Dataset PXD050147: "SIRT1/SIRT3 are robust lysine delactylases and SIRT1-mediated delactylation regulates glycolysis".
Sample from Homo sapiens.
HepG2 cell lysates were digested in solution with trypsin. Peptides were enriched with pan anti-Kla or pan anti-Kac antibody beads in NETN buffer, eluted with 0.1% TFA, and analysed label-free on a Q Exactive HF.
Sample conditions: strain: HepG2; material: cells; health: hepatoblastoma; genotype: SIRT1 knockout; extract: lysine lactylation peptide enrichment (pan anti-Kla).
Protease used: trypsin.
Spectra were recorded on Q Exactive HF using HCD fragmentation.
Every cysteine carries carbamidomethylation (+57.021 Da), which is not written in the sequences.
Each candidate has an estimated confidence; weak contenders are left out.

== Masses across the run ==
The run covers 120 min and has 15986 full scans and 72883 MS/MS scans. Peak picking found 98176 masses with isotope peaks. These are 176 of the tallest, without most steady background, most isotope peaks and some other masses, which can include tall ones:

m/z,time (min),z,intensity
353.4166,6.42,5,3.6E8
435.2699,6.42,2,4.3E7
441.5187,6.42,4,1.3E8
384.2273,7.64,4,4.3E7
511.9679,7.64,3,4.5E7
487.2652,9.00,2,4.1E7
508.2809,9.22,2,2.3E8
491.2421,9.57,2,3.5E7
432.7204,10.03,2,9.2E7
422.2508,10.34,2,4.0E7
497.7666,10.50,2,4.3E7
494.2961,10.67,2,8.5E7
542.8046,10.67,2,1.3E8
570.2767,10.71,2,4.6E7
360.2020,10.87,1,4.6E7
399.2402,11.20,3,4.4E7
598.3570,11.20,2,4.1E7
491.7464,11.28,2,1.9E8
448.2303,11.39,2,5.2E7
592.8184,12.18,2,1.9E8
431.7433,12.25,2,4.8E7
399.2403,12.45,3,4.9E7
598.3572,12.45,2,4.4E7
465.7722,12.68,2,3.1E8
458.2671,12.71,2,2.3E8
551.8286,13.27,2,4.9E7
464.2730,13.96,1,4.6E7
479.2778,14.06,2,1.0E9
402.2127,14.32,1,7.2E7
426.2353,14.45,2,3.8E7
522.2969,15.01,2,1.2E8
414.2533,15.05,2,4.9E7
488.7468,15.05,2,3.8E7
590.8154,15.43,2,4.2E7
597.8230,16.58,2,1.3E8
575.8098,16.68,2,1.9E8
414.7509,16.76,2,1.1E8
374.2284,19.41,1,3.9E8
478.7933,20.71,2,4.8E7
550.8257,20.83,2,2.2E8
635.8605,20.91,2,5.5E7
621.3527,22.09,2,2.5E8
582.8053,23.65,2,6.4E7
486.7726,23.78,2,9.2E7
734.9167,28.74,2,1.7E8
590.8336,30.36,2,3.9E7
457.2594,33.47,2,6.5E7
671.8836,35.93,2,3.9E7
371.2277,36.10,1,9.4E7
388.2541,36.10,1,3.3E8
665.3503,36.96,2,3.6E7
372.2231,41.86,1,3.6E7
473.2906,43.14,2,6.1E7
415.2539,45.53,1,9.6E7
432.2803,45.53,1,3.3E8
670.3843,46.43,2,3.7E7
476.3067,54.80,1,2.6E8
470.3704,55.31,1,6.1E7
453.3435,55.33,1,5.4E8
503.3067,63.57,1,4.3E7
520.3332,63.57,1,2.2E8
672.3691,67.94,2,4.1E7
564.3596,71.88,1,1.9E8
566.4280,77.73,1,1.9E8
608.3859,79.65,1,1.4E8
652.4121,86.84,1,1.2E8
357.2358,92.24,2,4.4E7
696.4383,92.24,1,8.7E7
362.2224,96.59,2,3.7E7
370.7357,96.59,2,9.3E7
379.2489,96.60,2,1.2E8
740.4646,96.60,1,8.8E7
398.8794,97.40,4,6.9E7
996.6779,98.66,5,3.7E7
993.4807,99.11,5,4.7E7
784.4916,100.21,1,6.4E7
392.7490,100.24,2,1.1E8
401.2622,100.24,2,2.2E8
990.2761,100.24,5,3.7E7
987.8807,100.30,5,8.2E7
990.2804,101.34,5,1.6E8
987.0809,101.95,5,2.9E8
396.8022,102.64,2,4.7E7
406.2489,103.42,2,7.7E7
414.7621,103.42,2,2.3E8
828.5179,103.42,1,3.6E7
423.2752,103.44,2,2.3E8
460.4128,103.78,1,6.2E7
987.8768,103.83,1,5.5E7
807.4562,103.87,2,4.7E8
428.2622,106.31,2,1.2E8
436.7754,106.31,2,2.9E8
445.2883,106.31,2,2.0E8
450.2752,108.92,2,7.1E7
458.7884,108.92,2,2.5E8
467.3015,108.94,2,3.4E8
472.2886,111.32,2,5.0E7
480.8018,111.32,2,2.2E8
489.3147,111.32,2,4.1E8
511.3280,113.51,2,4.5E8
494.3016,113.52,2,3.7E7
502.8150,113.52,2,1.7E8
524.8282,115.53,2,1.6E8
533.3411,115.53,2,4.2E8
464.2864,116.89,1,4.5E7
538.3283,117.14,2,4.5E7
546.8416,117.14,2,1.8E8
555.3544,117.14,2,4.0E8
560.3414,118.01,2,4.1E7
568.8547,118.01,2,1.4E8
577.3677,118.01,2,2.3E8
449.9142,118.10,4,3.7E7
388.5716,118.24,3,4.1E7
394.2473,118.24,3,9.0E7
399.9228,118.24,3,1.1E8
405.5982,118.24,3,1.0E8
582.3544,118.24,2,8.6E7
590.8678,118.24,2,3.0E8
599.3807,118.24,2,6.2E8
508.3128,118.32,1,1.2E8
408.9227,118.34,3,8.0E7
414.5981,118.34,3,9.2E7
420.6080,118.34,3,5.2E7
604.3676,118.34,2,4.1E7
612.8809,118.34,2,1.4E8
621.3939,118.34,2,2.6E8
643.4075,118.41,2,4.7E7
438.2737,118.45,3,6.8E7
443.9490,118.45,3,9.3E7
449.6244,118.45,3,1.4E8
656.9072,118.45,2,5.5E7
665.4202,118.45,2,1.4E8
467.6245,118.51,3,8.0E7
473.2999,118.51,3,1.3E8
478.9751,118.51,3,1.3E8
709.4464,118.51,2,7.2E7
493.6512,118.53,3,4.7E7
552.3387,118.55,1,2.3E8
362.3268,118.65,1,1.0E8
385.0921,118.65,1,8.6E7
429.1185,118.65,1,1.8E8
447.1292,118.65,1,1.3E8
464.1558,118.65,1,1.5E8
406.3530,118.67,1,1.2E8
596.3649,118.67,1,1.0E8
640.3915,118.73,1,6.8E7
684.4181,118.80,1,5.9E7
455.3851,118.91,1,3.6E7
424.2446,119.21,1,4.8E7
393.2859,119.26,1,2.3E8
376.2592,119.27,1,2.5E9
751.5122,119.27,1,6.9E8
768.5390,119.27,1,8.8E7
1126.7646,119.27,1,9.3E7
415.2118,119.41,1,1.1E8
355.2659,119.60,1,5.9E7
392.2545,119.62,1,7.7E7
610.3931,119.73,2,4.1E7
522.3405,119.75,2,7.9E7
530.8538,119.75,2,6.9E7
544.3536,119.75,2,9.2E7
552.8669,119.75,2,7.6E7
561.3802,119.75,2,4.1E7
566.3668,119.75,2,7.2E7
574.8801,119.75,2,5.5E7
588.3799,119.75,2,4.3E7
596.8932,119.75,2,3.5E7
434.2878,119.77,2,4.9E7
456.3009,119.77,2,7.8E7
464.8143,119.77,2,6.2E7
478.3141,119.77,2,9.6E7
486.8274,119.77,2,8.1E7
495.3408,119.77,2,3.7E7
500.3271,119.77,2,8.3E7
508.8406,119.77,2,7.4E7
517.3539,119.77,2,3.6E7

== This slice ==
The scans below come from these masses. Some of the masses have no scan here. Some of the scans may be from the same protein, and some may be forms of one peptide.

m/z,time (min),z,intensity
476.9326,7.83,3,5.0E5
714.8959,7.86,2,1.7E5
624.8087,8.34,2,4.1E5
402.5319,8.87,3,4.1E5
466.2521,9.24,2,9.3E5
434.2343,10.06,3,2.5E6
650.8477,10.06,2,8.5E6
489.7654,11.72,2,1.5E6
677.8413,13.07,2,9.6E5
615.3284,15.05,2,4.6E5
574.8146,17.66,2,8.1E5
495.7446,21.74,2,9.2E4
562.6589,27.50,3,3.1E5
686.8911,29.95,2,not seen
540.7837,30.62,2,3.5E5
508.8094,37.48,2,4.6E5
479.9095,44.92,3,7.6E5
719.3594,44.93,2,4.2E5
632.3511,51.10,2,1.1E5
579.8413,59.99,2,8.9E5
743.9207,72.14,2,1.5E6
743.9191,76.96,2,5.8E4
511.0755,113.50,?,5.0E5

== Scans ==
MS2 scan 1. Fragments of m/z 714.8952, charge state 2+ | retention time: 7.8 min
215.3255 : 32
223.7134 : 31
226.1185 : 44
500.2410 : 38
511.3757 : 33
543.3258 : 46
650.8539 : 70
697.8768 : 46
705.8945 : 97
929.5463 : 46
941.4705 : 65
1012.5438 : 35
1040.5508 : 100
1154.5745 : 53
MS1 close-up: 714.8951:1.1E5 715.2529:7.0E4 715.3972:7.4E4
Likeliest peptide: EVDRPGSK(+72.02)VNKK (about even, 40%) or something unlisted (about even, 60%)
Explained peaks: 500.2410 b4 | 543.3258 y9^2 | 705.8945 precursor-H2O^2 | 929.5463 y8 | 941.4705 b8 | 1012.5438 a9 | 1040.5508 b9 | 1154.5745 b10

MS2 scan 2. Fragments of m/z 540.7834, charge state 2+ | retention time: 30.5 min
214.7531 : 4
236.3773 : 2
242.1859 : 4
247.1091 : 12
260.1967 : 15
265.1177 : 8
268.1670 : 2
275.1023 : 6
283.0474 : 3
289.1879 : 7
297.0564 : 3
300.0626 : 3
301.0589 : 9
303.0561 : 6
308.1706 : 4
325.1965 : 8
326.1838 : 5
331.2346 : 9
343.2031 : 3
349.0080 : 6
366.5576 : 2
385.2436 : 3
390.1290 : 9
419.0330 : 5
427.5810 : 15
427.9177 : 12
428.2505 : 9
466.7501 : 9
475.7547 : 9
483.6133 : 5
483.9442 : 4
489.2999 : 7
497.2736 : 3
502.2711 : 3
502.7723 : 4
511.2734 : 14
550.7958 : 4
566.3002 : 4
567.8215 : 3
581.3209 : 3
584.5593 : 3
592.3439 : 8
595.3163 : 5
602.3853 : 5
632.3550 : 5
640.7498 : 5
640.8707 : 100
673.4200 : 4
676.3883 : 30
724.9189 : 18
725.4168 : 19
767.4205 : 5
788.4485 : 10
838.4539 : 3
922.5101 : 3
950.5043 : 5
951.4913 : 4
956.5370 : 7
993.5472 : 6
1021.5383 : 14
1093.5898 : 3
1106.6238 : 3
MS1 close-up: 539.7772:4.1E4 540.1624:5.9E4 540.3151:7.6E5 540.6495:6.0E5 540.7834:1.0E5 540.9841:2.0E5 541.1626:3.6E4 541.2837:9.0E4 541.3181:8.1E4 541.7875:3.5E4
Likeliest peptide: EYDALK(+72.02)AAK (about even, 40%) or something unlisted (about even, 60%)
Explained peaks: 265.1177 a2 | 275.1023 b2-H2O | 289.1879 y3 | 390.1290 b3-H2O | 489.2999 y4 | 602.3853 y5 | 673.4200 y6 | 788.4485 y7

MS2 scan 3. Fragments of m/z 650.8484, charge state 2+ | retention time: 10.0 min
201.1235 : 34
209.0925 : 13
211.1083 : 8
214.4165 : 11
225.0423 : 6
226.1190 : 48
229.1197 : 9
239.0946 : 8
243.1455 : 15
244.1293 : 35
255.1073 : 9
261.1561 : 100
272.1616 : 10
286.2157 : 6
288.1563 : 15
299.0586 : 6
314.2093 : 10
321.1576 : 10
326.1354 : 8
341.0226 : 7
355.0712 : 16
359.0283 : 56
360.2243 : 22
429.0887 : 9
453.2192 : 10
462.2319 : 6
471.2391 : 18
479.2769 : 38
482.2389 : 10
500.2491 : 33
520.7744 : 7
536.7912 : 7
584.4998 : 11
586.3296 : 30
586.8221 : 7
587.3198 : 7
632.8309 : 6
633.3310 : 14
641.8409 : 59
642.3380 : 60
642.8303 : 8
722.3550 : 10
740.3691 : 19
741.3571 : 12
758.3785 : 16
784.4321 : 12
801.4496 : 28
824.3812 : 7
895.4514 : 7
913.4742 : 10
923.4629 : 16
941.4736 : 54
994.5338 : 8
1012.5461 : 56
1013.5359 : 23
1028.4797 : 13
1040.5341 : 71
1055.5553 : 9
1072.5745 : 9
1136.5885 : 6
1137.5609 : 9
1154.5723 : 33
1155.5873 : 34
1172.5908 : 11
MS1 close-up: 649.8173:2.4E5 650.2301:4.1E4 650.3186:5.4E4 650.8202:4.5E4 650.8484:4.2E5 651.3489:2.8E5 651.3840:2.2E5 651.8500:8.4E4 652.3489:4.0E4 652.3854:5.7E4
Likeliest peptide: EVDRPGSK(+72.02)VNK (more likely than not, 75%) or something unlisted (less likely, 25%)
Explained peaks: 201.1235 a2 | 211.1083 b2-H2O | 229.1197 b2 | 243.1455 y2-H2O | 244.1293 y2-NH3 | 261.1561 y2 | 288.1563 int SK(+72.02) | 326.1354 b3-H2O | 360.2243 y3 | 462.2319 b8-H2O^2 | 471.2391 b8^2 | 479.2769 y8^2 | 482.2389 b4-H2O | 500.2491 b4 | 520.7744 b9^2 | 536.7912 y9^2 | 586.3296 y10^2 | 641.8409 precursor-H2O^2 | 642.3380 precursor-NH3^2 | 741.3571 b7 | 784.4321 y7-NH3 | 801.4496 y7 | 913.4742 a8 | 923.4629 b8-H2O | 941.4736 b8 | 1012.5461 a9 | 1040.5341 b9 | 1055.5553 y9-NH3 | 1072.5745 y9 | 1136.5885 b10-H2O | 1137.5609 b10-NH3 | 1154.5723 b10

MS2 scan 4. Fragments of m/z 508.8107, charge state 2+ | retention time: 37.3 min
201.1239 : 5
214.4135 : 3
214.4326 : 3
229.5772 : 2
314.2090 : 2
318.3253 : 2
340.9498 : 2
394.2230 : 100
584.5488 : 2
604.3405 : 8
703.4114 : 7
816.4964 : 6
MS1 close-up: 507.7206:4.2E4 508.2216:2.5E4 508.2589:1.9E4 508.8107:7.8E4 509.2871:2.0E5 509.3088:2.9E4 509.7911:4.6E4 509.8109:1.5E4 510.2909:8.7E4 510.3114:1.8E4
Likeliest peptide: SLLVQTK(+72.02)R (about even, 40%) or something unlisted (about even, 60%)
Explained peaks: 201.1239 b2 | 314.2090 b3 | 604.3405 y4 | 703.4114 y5 | 816.4964 y6

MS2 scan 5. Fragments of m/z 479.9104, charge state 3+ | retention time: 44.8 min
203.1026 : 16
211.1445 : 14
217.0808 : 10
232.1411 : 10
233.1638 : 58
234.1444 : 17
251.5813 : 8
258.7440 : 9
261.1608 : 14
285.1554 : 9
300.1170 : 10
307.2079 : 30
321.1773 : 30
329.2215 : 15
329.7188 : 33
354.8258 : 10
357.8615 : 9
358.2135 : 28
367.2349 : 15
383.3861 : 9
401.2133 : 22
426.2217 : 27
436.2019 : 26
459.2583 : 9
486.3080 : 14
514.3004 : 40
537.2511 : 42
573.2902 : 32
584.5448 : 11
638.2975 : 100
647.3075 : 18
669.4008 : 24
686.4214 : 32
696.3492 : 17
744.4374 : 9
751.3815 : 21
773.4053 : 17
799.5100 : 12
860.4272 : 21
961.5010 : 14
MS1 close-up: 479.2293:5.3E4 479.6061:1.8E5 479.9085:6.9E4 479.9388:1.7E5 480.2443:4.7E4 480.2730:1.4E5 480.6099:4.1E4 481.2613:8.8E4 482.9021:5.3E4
Likeliest peptide: FIDTTSK(+72.02)FGHGR (more likely than not, 75%) or something unlisted (less likely, 25%)
Explained peaks: 232.1411 y2 | 233.1638 a2 | 261.1608 b2 | 426.2217 y4 | 573.2902 y5 | 647.3075 b6-H2O | 773.4053 y6

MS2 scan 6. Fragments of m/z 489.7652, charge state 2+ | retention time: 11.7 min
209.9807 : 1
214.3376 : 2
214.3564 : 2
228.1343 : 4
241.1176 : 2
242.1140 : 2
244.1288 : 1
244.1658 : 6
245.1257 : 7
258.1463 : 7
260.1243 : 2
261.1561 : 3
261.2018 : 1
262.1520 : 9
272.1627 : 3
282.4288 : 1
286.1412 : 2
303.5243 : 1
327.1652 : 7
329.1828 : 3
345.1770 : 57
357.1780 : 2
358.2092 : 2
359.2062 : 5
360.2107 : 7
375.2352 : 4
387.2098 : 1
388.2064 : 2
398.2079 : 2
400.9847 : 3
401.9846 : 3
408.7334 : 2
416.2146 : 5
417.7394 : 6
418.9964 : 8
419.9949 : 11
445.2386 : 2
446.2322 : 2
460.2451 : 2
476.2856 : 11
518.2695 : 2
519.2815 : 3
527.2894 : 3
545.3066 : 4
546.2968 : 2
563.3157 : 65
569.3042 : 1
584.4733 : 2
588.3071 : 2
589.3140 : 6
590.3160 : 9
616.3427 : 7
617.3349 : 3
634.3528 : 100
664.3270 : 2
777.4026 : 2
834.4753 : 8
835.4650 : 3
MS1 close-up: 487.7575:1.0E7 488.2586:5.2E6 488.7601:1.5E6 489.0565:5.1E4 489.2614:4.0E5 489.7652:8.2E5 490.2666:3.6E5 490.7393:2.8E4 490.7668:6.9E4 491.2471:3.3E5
Likeliest peptide: SGK(+72.02)ASTLSR (more likely than not, 75%) or something unlisted (less likely, 25%)
Explained peaks: 242.1140 int AST-H2O | 244.1658 int K(+72.02)A-CO | 245.1257 y2-NH3 | 258.1463 int GK(+72.02) | 260.1243 int AST | 262.1520 y2 | 272.1627 int K(+72.02)A | 327.1652 b3-H2O | 329.1828 int GK(+72.02)A | 345.1770 b3 | 358.2092 y3-NH3 | 375.2352 y3 | 398.2079 b4-H2O | 408.7334 y7-H2O^2 | 416.2146 b4 | 417.7394 y7^2 | 476.2856 y4 | 545.3066 y5-H2O | 563.3157 y5 | 616.3427 y6-H2O | 634.3528 y6 | 834.4753 y7

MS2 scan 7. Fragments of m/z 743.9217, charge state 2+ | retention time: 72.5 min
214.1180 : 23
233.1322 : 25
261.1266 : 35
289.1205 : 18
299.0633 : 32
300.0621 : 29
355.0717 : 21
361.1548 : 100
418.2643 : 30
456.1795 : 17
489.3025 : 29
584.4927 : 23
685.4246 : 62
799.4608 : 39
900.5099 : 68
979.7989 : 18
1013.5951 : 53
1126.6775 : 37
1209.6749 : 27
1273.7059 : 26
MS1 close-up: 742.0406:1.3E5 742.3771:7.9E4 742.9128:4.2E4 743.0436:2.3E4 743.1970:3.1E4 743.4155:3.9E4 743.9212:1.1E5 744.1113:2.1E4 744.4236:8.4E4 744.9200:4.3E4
Likeliest peptide: NVM(+15.99)ILTNPVAAK(+72.02)K (highly likely, 90%)
Explained peaks: 214.1180 b2 | 233.1322 int M(+15.99)I-CO | 261.1266 int M(+15.99)I | 361.1548 b3 | 418.2643 y3 | 489.3025 y4 | 685.4246 y6 | 799.4608 y7 | 900.5099 y8 | 1013.5951 y9 | 1126.6775 y10 | 1273.7059 y11

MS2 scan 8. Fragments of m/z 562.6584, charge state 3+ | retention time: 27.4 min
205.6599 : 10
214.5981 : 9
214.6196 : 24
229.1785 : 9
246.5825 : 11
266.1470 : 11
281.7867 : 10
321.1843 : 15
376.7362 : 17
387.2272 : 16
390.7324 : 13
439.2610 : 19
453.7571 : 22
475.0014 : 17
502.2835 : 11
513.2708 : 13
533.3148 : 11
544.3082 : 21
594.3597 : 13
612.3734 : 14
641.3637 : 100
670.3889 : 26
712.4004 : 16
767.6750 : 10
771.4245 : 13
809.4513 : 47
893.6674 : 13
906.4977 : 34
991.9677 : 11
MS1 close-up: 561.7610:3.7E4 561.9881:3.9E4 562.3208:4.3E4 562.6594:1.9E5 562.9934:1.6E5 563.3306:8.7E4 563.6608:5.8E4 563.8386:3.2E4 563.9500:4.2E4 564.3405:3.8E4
Likeliest peptide: SVK(+72.02)KPAPPPAPPQATK (about even, 50%) or SVKK(+72.02)PAPPPAPPQATK (less likely, 20%) or something unlisted (less likely, 30%)
The peaks do not settle the modification site.
Explained peaks (best match): 321.1843 y6^2 | 387.2272 b3 | 390.7324 b7^2 | 439.2610 b8^2 | 453.7571 y9^2 | 502.2835 y10^2 | 544.3082 y5 | 594.3597 b5-H2O | 612.3734 b5 | 641.3637 y6 | 712.4004 y7 | 809.4513 y8 | 906.4977 y9

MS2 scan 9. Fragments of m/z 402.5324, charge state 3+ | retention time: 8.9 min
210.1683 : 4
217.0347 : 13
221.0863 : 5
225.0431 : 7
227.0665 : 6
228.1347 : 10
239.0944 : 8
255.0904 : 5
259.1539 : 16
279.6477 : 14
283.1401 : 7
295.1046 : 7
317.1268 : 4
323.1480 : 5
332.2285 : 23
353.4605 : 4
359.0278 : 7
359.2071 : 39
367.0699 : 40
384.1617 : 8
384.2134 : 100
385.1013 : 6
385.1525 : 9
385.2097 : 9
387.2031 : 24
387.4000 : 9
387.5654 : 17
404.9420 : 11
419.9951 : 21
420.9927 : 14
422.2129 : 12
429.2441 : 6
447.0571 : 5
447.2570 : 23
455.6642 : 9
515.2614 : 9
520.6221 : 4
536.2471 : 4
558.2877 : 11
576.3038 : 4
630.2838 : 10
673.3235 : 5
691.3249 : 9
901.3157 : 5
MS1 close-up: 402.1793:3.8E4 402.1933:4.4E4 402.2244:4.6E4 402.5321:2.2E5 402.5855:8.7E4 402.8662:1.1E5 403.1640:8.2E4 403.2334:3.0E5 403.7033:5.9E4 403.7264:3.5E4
Likeliest peptide: K(+72.02)WQDEDGKK (more likely than not, 75%) or something unlisted (less likely, 25%)
Explained peaks: 279.6477 y5-H2O^2 | 332.2285 y3 | 359.2071 a2 | 387.2031 b2 | 429.2441 y4-H2O | 447.2570 y4 | 515.2614 b3 | 558.2877 y5-H2O | 576.3038 y5 | 630.2838 b4 | 691.3249 y6

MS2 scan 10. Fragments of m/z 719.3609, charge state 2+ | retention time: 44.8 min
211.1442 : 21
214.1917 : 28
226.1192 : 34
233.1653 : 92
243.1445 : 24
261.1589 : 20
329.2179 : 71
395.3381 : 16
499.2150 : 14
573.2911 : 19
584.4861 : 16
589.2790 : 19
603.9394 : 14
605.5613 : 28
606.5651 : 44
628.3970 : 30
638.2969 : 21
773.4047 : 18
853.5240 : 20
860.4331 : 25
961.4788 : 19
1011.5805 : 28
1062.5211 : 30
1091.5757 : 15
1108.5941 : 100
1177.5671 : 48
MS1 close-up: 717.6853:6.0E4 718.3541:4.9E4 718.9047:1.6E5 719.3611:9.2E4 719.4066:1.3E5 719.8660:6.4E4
Likeliest peptide: FIDTTSK(+72.02)FGHGR (more likely than not, 75%) or something unlisted (less likely, 25%)
Explained peaks: 233.1653 a2 | 243.1445 b2-H2O | 261.1589 b2 | 573.2911 y5 | 589.2790 y10^2 | 773.4047 y6 | 860.4331 y7 | 961.4788 y8 | 1062.5211 y9 | 1177.5671 y10

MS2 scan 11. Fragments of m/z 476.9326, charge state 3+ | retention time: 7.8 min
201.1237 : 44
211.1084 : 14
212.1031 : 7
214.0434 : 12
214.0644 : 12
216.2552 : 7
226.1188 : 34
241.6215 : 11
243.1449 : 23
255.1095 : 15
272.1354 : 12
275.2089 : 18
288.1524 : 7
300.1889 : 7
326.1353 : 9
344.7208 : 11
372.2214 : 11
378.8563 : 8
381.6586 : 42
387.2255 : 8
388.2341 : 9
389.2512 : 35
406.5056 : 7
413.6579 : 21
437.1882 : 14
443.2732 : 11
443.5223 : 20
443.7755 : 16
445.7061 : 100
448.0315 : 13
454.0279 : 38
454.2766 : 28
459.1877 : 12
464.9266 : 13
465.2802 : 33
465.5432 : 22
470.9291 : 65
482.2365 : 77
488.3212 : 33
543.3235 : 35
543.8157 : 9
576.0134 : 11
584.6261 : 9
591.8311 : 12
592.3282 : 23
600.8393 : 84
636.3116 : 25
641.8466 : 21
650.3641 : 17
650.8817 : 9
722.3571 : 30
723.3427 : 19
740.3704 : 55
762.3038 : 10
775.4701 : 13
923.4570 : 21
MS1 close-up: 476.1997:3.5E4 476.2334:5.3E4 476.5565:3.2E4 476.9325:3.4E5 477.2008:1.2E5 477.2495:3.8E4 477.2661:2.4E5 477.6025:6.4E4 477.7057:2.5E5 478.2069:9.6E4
Likeliest peptide: EVDRPGSK(+72.02)VNKK (more likely than not, 75%) or something unlisted (less likely, 25%)
Explained peaks: 201.1237 a2 | 211.1084 b2-H2O | 241.6215 b4-H2O^2 | 243.1449 int NK | 272.1354 int DR | 275.2089 y2 | 326.1353 b3-H2O | 344.7208 y5^2 | 372.2214 y3-NH3 | 387.2255 int SK(+72.02)V | 388.2341 y6^2 | 389.2512 y3 | 465.2802 y8^2 | 470.9291 precursor-H2O^3 | 482.2365 b4-H2O | 488.3212 y4 | 543.3235 y9^2 | 591.8311 y10-H2O^2 | 592.3282 y10-NH3^2 | 600.8393 y10^2 | 636.3116 b6-H2O | 641.8466 b11^2 | 650.3641 y11^2 | 723.3427 b7-H2O | 775.4701 y6 | 923.4570 b8-H2O

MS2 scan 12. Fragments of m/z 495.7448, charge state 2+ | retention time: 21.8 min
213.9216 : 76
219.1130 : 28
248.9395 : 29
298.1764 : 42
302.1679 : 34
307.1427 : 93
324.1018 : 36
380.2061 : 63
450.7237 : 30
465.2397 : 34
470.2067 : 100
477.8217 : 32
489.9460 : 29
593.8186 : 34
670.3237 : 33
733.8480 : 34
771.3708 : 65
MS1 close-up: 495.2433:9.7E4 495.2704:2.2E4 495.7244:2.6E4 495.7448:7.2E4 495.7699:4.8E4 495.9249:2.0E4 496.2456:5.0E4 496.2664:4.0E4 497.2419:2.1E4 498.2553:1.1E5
Likeliest peptide: AFTK(+72.02)YCK at M+1 (highly likely, 90%)
Explained peaks: 219.1130 b2 | 307.1427 y2 | 324.1018 int YC | 470.2067 y3 | 670.3237 y4 | 771.3708 y5

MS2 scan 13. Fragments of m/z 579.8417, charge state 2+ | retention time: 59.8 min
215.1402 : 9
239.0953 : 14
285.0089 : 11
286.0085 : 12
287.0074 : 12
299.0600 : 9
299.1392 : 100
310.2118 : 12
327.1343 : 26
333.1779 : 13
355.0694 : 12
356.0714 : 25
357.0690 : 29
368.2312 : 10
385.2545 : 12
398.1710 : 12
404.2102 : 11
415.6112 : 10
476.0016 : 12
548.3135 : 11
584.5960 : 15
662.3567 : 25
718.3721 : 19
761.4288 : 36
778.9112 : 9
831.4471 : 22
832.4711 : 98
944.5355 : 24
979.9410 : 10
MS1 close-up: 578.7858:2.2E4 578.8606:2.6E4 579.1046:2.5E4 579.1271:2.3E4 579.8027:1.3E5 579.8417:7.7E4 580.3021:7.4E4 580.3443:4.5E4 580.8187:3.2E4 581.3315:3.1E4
Likeliest peptide: LTLLNK(+72.02)AADK (highly likely, 90%)
Explained peaks: 215.1402 b2 | 310.2118 b3-H2O | 333.1779 y3 | 404.2102 y4 | 718.3721 y6 | 831.4471 y7 | 944.5355 y8

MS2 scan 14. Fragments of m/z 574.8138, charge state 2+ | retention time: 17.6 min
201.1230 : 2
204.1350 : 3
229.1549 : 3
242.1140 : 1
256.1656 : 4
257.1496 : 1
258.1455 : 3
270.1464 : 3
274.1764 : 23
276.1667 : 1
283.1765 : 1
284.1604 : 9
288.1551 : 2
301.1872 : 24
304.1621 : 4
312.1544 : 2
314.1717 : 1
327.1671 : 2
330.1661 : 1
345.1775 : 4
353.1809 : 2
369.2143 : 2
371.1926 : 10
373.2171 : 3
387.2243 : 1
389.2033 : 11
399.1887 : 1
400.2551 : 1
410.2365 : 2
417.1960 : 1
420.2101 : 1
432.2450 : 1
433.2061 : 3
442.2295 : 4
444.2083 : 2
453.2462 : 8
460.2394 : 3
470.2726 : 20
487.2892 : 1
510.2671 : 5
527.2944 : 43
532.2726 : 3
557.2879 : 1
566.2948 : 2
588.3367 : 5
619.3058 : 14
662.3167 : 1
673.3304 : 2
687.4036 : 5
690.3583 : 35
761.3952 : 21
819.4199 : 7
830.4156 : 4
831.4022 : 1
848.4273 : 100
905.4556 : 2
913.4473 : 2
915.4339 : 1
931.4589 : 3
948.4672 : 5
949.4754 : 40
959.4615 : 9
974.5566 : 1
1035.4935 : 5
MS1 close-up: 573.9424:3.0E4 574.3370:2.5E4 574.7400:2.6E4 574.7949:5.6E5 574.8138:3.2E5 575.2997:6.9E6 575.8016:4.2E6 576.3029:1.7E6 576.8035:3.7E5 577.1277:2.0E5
Likeliest peptide: SSSK(+72.02)VTSVPGK (about even, 60%) or something unlisted (about even, 40%)
Explained peaks: 204.1350 y2 | 270.1464 int VTS-H2O | 283.1765 y3-H2O | 284.1604 y3-NH3 | 288.1551 int VTS | 301.1872 y3 | 369.2143 int SK(+72.02)V-H2O | 387.2243 int SK(+72.02)V | 400.2551 y4 | 444.2083 b4-H2O | 487.2892 y5 | 566.2948 precursor-NH3^2 | 588.3367 y6 | 687.4036 y7 | 830.4156 b8-H2O | 831.4022 b8-NH3 | 848.4273 b8 | 974.5566 y9

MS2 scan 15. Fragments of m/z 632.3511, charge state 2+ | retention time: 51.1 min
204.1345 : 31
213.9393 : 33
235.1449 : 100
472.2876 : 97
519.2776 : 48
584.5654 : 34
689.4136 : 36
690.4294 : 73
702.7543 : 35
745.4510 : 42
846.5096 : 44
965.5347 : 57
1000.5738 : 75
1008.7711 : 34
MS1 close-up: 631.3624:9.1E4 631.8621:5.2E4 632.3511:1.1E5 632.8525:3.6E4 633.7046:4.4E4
Likeliest peptide: IGQGYLIK(+72.02)DGK (about even, 40%) or something unlisted (about even, 60%)
Explained peaks: 204.1345 y2 | 519.2776 y4 | 745.4510 y6 | 965.5347 y8

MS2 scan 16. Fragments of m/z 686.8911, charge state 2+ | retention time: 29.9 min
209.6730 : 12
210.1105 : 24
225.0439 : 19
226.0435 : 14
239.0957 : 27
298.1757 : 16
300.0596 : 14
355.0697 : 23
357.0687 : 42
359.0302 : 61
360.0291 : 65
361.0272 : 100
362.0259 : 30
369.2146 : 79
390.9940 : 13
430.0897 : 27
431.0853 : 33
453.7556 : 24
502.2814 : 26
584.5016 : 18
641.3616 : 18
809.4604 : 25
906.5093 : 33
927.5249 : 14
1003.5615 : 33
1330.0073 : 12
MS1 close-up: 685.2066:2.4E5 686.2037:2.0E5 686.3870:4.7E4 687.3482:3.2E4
Likeliest peptide: K(+72.02)PAPPPAPPQATK at M+1 (about even, 40%) or something unlisted (about even, 60%)
Explained peaks: 298.1757 b2 | 369.2146 b3 | 453.7556 y9^2 | 502.2814 y10^2 | 641.3616 y6 | 809.4604 y8 | 906.5093 y9 | 1003.5615 y10

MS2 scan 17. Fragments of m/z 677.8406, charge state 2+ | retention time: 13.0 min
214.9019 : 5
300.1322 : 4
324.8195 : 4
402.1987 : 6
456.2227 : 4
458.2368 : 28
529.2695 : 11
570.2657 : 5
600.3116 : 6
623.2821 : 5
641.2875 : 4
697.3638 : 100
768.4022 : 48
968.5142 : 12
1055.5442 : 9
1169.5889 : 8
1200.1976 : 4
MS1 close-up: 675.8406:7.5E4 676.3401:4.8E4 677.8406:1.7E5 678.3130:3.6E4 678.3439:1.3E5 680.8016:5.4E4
Likeliest peptide: GQNSK(+72.02)APAAPADR (more likely than not, 75%) or something unlisted (less likely, 25%)
Explained peaks: 300.1322 b3 | 402.1987 int NSK(+72.02) | 458.2368 y4 | 529.2695 y5 | 600.3116 y6 | 641.2875 b6-NH3 | 697.3638 y7 | 768.4022 y8 | 968.5142 y9 | 1055.5442 y10 | 1169.5889 y11

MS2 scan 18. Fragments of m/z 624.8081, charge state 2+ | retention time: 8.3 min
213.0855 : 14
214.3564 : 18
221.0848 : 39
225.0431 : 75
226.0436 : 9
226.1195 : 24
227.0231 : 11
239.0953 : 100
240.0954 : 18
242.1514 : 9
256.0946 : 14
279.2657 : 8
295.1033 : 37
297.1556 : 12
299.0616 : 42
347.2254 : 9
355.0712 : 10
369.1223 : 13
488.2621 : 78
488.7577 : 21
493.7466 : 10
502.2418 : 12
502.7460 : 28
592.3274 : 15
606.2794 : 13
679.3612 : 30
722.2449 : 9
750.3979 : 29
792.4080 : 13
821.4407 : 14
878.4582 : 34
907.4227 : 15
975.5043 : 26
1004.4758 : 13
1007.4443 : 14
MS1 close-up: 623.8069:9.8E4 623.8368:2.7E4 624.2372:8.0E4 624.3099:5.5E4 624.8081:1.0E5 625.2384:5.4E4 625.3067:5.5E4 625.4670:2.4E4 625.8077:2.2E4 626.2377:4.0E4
Likeliest peptide: ASDPGAASTK(+72.02)SGK (more likely than not, 80%) or ASDPGAASTKSGK(+72.02) (less likely, 5%)
The peaks do not settle the modification site.
Explained peaks (best match): 226.1195 int PGA | 256.0946 b3-H2O | 297.1556 int PGAA | 488.2621 y10^2 | 592.3274 y5 | 679.3612 y6 | 750.3979 y7 | 821.4407 y8 | 878.4582 y9 | 975.5043 y10

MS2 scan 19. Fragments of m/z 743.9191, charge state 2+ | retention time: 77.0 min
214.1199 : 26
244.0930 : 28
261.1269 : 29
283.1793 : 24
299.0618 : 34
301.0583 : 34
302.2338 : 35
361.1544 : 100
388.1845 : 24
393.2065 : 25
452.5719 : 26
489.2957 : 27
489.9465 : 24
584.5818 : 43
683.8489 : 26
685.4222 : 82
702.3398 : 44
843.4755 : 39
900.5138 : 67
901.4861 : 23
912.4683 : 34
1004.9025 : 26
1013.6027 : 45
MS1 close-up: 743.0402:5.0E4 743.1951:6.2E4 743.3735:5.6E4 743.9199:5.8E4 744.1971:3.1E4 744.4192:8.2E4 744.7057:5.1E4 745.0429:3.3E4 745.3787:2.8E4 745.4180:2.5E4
Same precursor as scan 7, but 4 min later. The peaks in common include that scan's b2, b3, y4, y6, y8 and y9.
Likeliest peptide: NVM(+15.99)ILTNPVAAK(+72.02)K (more likely than not, 75%) or NVM(+15.99)ILTNPVAAKK(+72.02) (less likely, 5%) or something unlisted (less likely, 20%)
The peaks do not settle the modification site.
Explained peaks (best match): 214.1199 b2 | 261.1269 int M(+15.99)I | 361.1544 b3 | 489.2957 y4 | 685.4222 y6 | 900.5138 y8 | 1013.6027 y9

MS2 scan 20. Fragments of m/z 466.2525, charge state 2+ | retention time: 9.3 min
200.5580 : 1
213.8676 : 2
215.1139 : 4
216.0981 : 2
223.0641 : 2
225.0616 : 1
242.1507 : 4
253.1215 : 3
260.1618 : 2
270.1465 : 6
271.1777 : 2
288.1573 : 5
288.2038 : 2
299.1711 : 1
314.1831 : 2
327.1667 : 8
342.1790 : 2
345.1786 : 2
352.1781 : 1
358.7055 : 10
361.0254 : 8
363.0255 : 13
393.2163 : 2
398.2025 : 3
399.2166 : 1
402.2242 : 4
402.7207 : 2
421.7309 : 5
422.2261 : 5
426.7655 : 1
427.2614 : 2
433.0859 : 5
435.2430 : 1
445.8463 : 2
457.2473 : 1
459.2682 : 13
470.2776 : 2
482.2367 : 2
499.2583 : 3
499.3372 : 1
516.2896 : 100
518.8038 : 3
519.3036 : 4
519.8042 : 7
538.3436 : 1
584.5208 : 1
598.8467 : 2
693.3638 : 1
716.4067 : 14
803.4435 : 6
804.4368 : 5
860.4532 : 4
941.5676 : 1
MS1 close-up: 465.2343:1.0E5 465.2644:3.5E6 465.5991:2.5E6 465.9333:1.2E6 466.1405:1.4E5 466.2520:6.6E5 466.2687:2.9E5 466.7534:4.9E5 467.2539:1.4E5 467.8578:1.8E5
Likeliest peptide: AGSK(+72.02)GGNLR (more likely than not, 75%) or something unlisted (less likely, 25%)
Explained peaks: 216.0981 b3 | 260.1618 int SK(+72.02)-CO | 270.1465 int SK(+72.02)-H2O | 271.1777 y2-NH3 | 288.1573 int SK(+72.02) | 288.2038 y2 | 327.1667 int GSK(+72.02)-H2O | 342.1790 int GGNL | 345.1786 int GSK(+72.02) | 358.7055 y6^2 | 393.2163 y7-H2O^2 | 398.2025 b4-H2O | 402.2242 y7^2 | 421.7309 y8-H2O^2 | 457.2473 precursor-H2O^2 | 459.2682 y4 | 499.2583 y5-NH3 | 516.2896 y5 | 716.4067 y6 | 803.4435 y7 | 860.4532 y8

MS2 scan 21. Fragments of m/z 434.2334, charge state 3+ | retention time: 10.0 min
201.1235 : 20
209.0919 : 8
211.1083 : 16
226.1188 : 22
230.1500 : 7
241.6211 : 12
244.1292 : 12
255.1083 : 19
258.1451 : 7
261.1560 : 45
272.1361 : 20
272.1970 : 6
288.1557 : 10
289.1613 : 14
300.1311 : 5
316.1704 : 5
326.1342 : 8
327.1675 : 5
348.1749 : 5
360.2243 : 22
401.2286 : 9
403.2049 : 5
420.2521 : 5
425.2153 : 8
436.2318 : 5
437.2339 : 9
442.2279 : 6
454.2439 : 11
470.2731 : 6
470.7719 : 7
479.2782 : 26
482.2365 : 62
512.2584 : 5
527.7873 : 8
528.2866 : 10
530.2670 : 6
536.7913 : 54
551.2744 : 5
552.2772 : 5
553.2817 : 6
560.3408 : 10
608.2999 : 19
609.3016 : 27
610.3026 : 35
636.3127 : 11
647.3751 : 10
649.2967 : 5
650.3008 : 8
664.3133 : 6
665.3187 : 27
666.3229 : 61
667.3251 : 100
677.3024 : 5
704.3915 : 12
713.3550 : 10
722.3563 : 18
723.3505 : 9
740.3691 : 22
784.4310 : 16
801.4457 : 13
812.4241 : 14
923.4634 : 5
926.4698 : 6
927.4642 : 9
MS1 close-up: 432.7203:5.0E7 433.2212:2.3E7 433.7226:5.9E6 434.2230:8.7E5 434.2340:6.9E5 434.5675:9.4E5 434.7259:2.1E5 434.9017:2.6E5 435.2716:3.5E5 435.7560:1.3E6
Likeliest peptide: EVDRPGSK(+72.02)VNK (more likely than not, 75%) or something unlisted (less likely, 25%)
Explained peaks: 201.1235 a2 | 211.1083 b2-H2O | 241.6211 b4-H2O^2 | 244.1292 y2-NH3 | 261.1560 y2 | 272.1361 int DR | 288.1557 int SK(+72.02) | 326.1342 b3-H2O | 360.2243 y3 | 401.2286 y7^2 | 442.2279 int PGSK(+72.02) | 470.2731 y8-H2O^2 | 470.7719 y8-H2O^2 13C | 479.2782 y8^2 | 482.2365 b4-H2O | 512.2584 b9-NH3^2 | 527.7873 y9-H2O^2 | 528.2866 y9-H2O^2 13C | 536.7913 y9^2 | 560.3408 y4 | 636.3127 b6-H2O | 647.3751 y5 | 704.3915 y6 | 801.4457 y7 | 923.4634 b8-H2O

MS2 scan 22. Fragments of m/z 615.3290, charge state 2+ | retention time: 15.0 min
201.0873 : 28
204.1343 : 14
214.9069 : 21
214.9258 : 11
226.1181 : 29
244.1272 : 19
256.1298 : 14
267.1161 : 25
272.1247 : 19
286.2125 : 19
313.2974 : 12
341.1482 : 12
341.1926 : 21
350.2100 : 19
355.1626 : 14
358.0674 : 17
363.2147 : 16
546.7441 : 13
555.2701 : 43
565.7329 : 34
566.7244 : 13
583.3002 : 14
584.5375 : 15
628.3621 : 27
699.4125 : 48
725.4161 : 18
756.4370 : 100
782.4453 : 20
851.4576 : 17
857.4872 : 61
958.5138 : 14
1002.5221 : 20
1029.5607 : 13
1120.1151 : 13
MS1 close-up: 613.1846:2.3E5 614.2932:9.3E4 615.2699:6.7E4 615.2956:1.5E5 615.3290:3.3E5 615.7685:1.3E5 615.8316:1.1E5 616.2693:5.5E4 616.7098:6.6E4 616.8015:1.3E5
Likeliest peptide: EAATTGPQVK(+72.02)R (more likely than not, 75%) or something unlisted (less likely, 25%)
Explained peaks: 201.0873 b2 | 226.1181 int PQ | 244.1272 a3 | 256.1298 int TGP | 272.1247 b3 | 350.2100 y5^2 | 355.1626 b4-H2O | 699.4125 y5 | 756.4370 y6 | 857.4872 y7 | 958.5138 y8 | 1029.5607 y9

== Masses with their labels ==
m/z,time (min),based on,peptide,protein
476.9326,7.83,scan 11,EVDRPGSK(+72.02)VNKK (uncertain),"RPL3, if the peptide is right"
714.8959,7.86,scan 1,EVDRPGSK(+72.02)VNKK (only a guess),"RPL3, if the peptide is right"
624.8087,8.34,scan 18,ASDPGAASTK(+72.02)SGK (site uncertain),ZC3H18
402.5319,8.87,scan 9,K(+72.02)WQDEDGKK (uncertain),"RPL3, if the peptide is right"
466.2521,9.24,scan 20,AGSK(+72.02)GGNLR (uncertain),"LRRC59, if the peptide is right"
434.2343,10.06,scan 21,EVDRPGSK(+72.02)VNK (uncertain),"RPL3, if the peptide is right"
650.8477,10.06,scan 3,EVDRPGSK(+72.02)VNK (uncertain),"RPL3, if the peptide is right"
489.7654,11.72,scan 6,SGK(+72.02)ASTLSR (uncertain),"ZC3H18, if the peptide is right"
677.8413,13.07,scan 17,GQNSK(+72.02)APAAPADR (uncertain),"ZC3H18, if the peptide is right"
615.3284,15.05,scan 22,EAATTGPQVK(+72.02)R (uncertain),"ZC3H18, if the peptide is right"
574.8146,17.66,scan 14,SSSK(+72.02)VTSVPGK (uncertain),"ZC3H18, if the peptide is right"
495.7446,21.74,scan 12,AFTK(+72.02)YCK at M+1,RPL3
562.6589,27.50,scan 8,SVK(+72.02)KPAPPPAPPQATK (only a guess),"ZC3H18, if the peptide is right"
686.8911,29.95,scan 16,K(+72.02)PAPPPAPPQATK at M+1 (only a guess),"ZC3H18, if the peptide is right"
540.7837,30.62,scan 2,EYDALK(+72.02)AAK (only a guess),"LRRC59, if the peptide is right"
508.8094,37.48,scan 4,SLLVQTK(+72.02)R (only a guess),"RPL3, if the peptide is right"
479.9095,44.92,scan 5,FIDTTSK(+72.02)FGHGR (uncertain),"RPL3 (or a close relative), if the peptide is right"
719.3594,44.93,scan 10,FIDTTSK(+72.02)FGHGR (uncertain),"RPL3 (or a close relative), if the peptide is right"
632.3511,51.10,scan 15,IGQGYLIK(+72.02)DGK (only a guess),"RPL3, if the peptide is right"
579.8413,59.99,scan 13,LTLLNK(+72.02)AADK,ZC3H18
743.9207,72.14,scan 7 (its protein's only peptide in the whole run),NVM(+15.99)ILTNPVAAK(+72.02)K,TES (rests on one peptide)
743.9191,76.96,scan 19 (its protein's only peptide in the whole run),NVM(+15.99)ILTNPVAAK(+72.02)K (site uncertain),TES (rests on one peptide)
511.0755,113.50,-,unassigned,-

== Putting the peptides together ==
- Scans 13 and 18: 2 peptides of Zinc finger CCCH domain-containing protein 18 (ZC3H18, Q86VM9). These scans cover residues 818-827 and 909-921 of its 953 residues. Scans 6, 8, 14, 16, 17 and 22 may belong here too.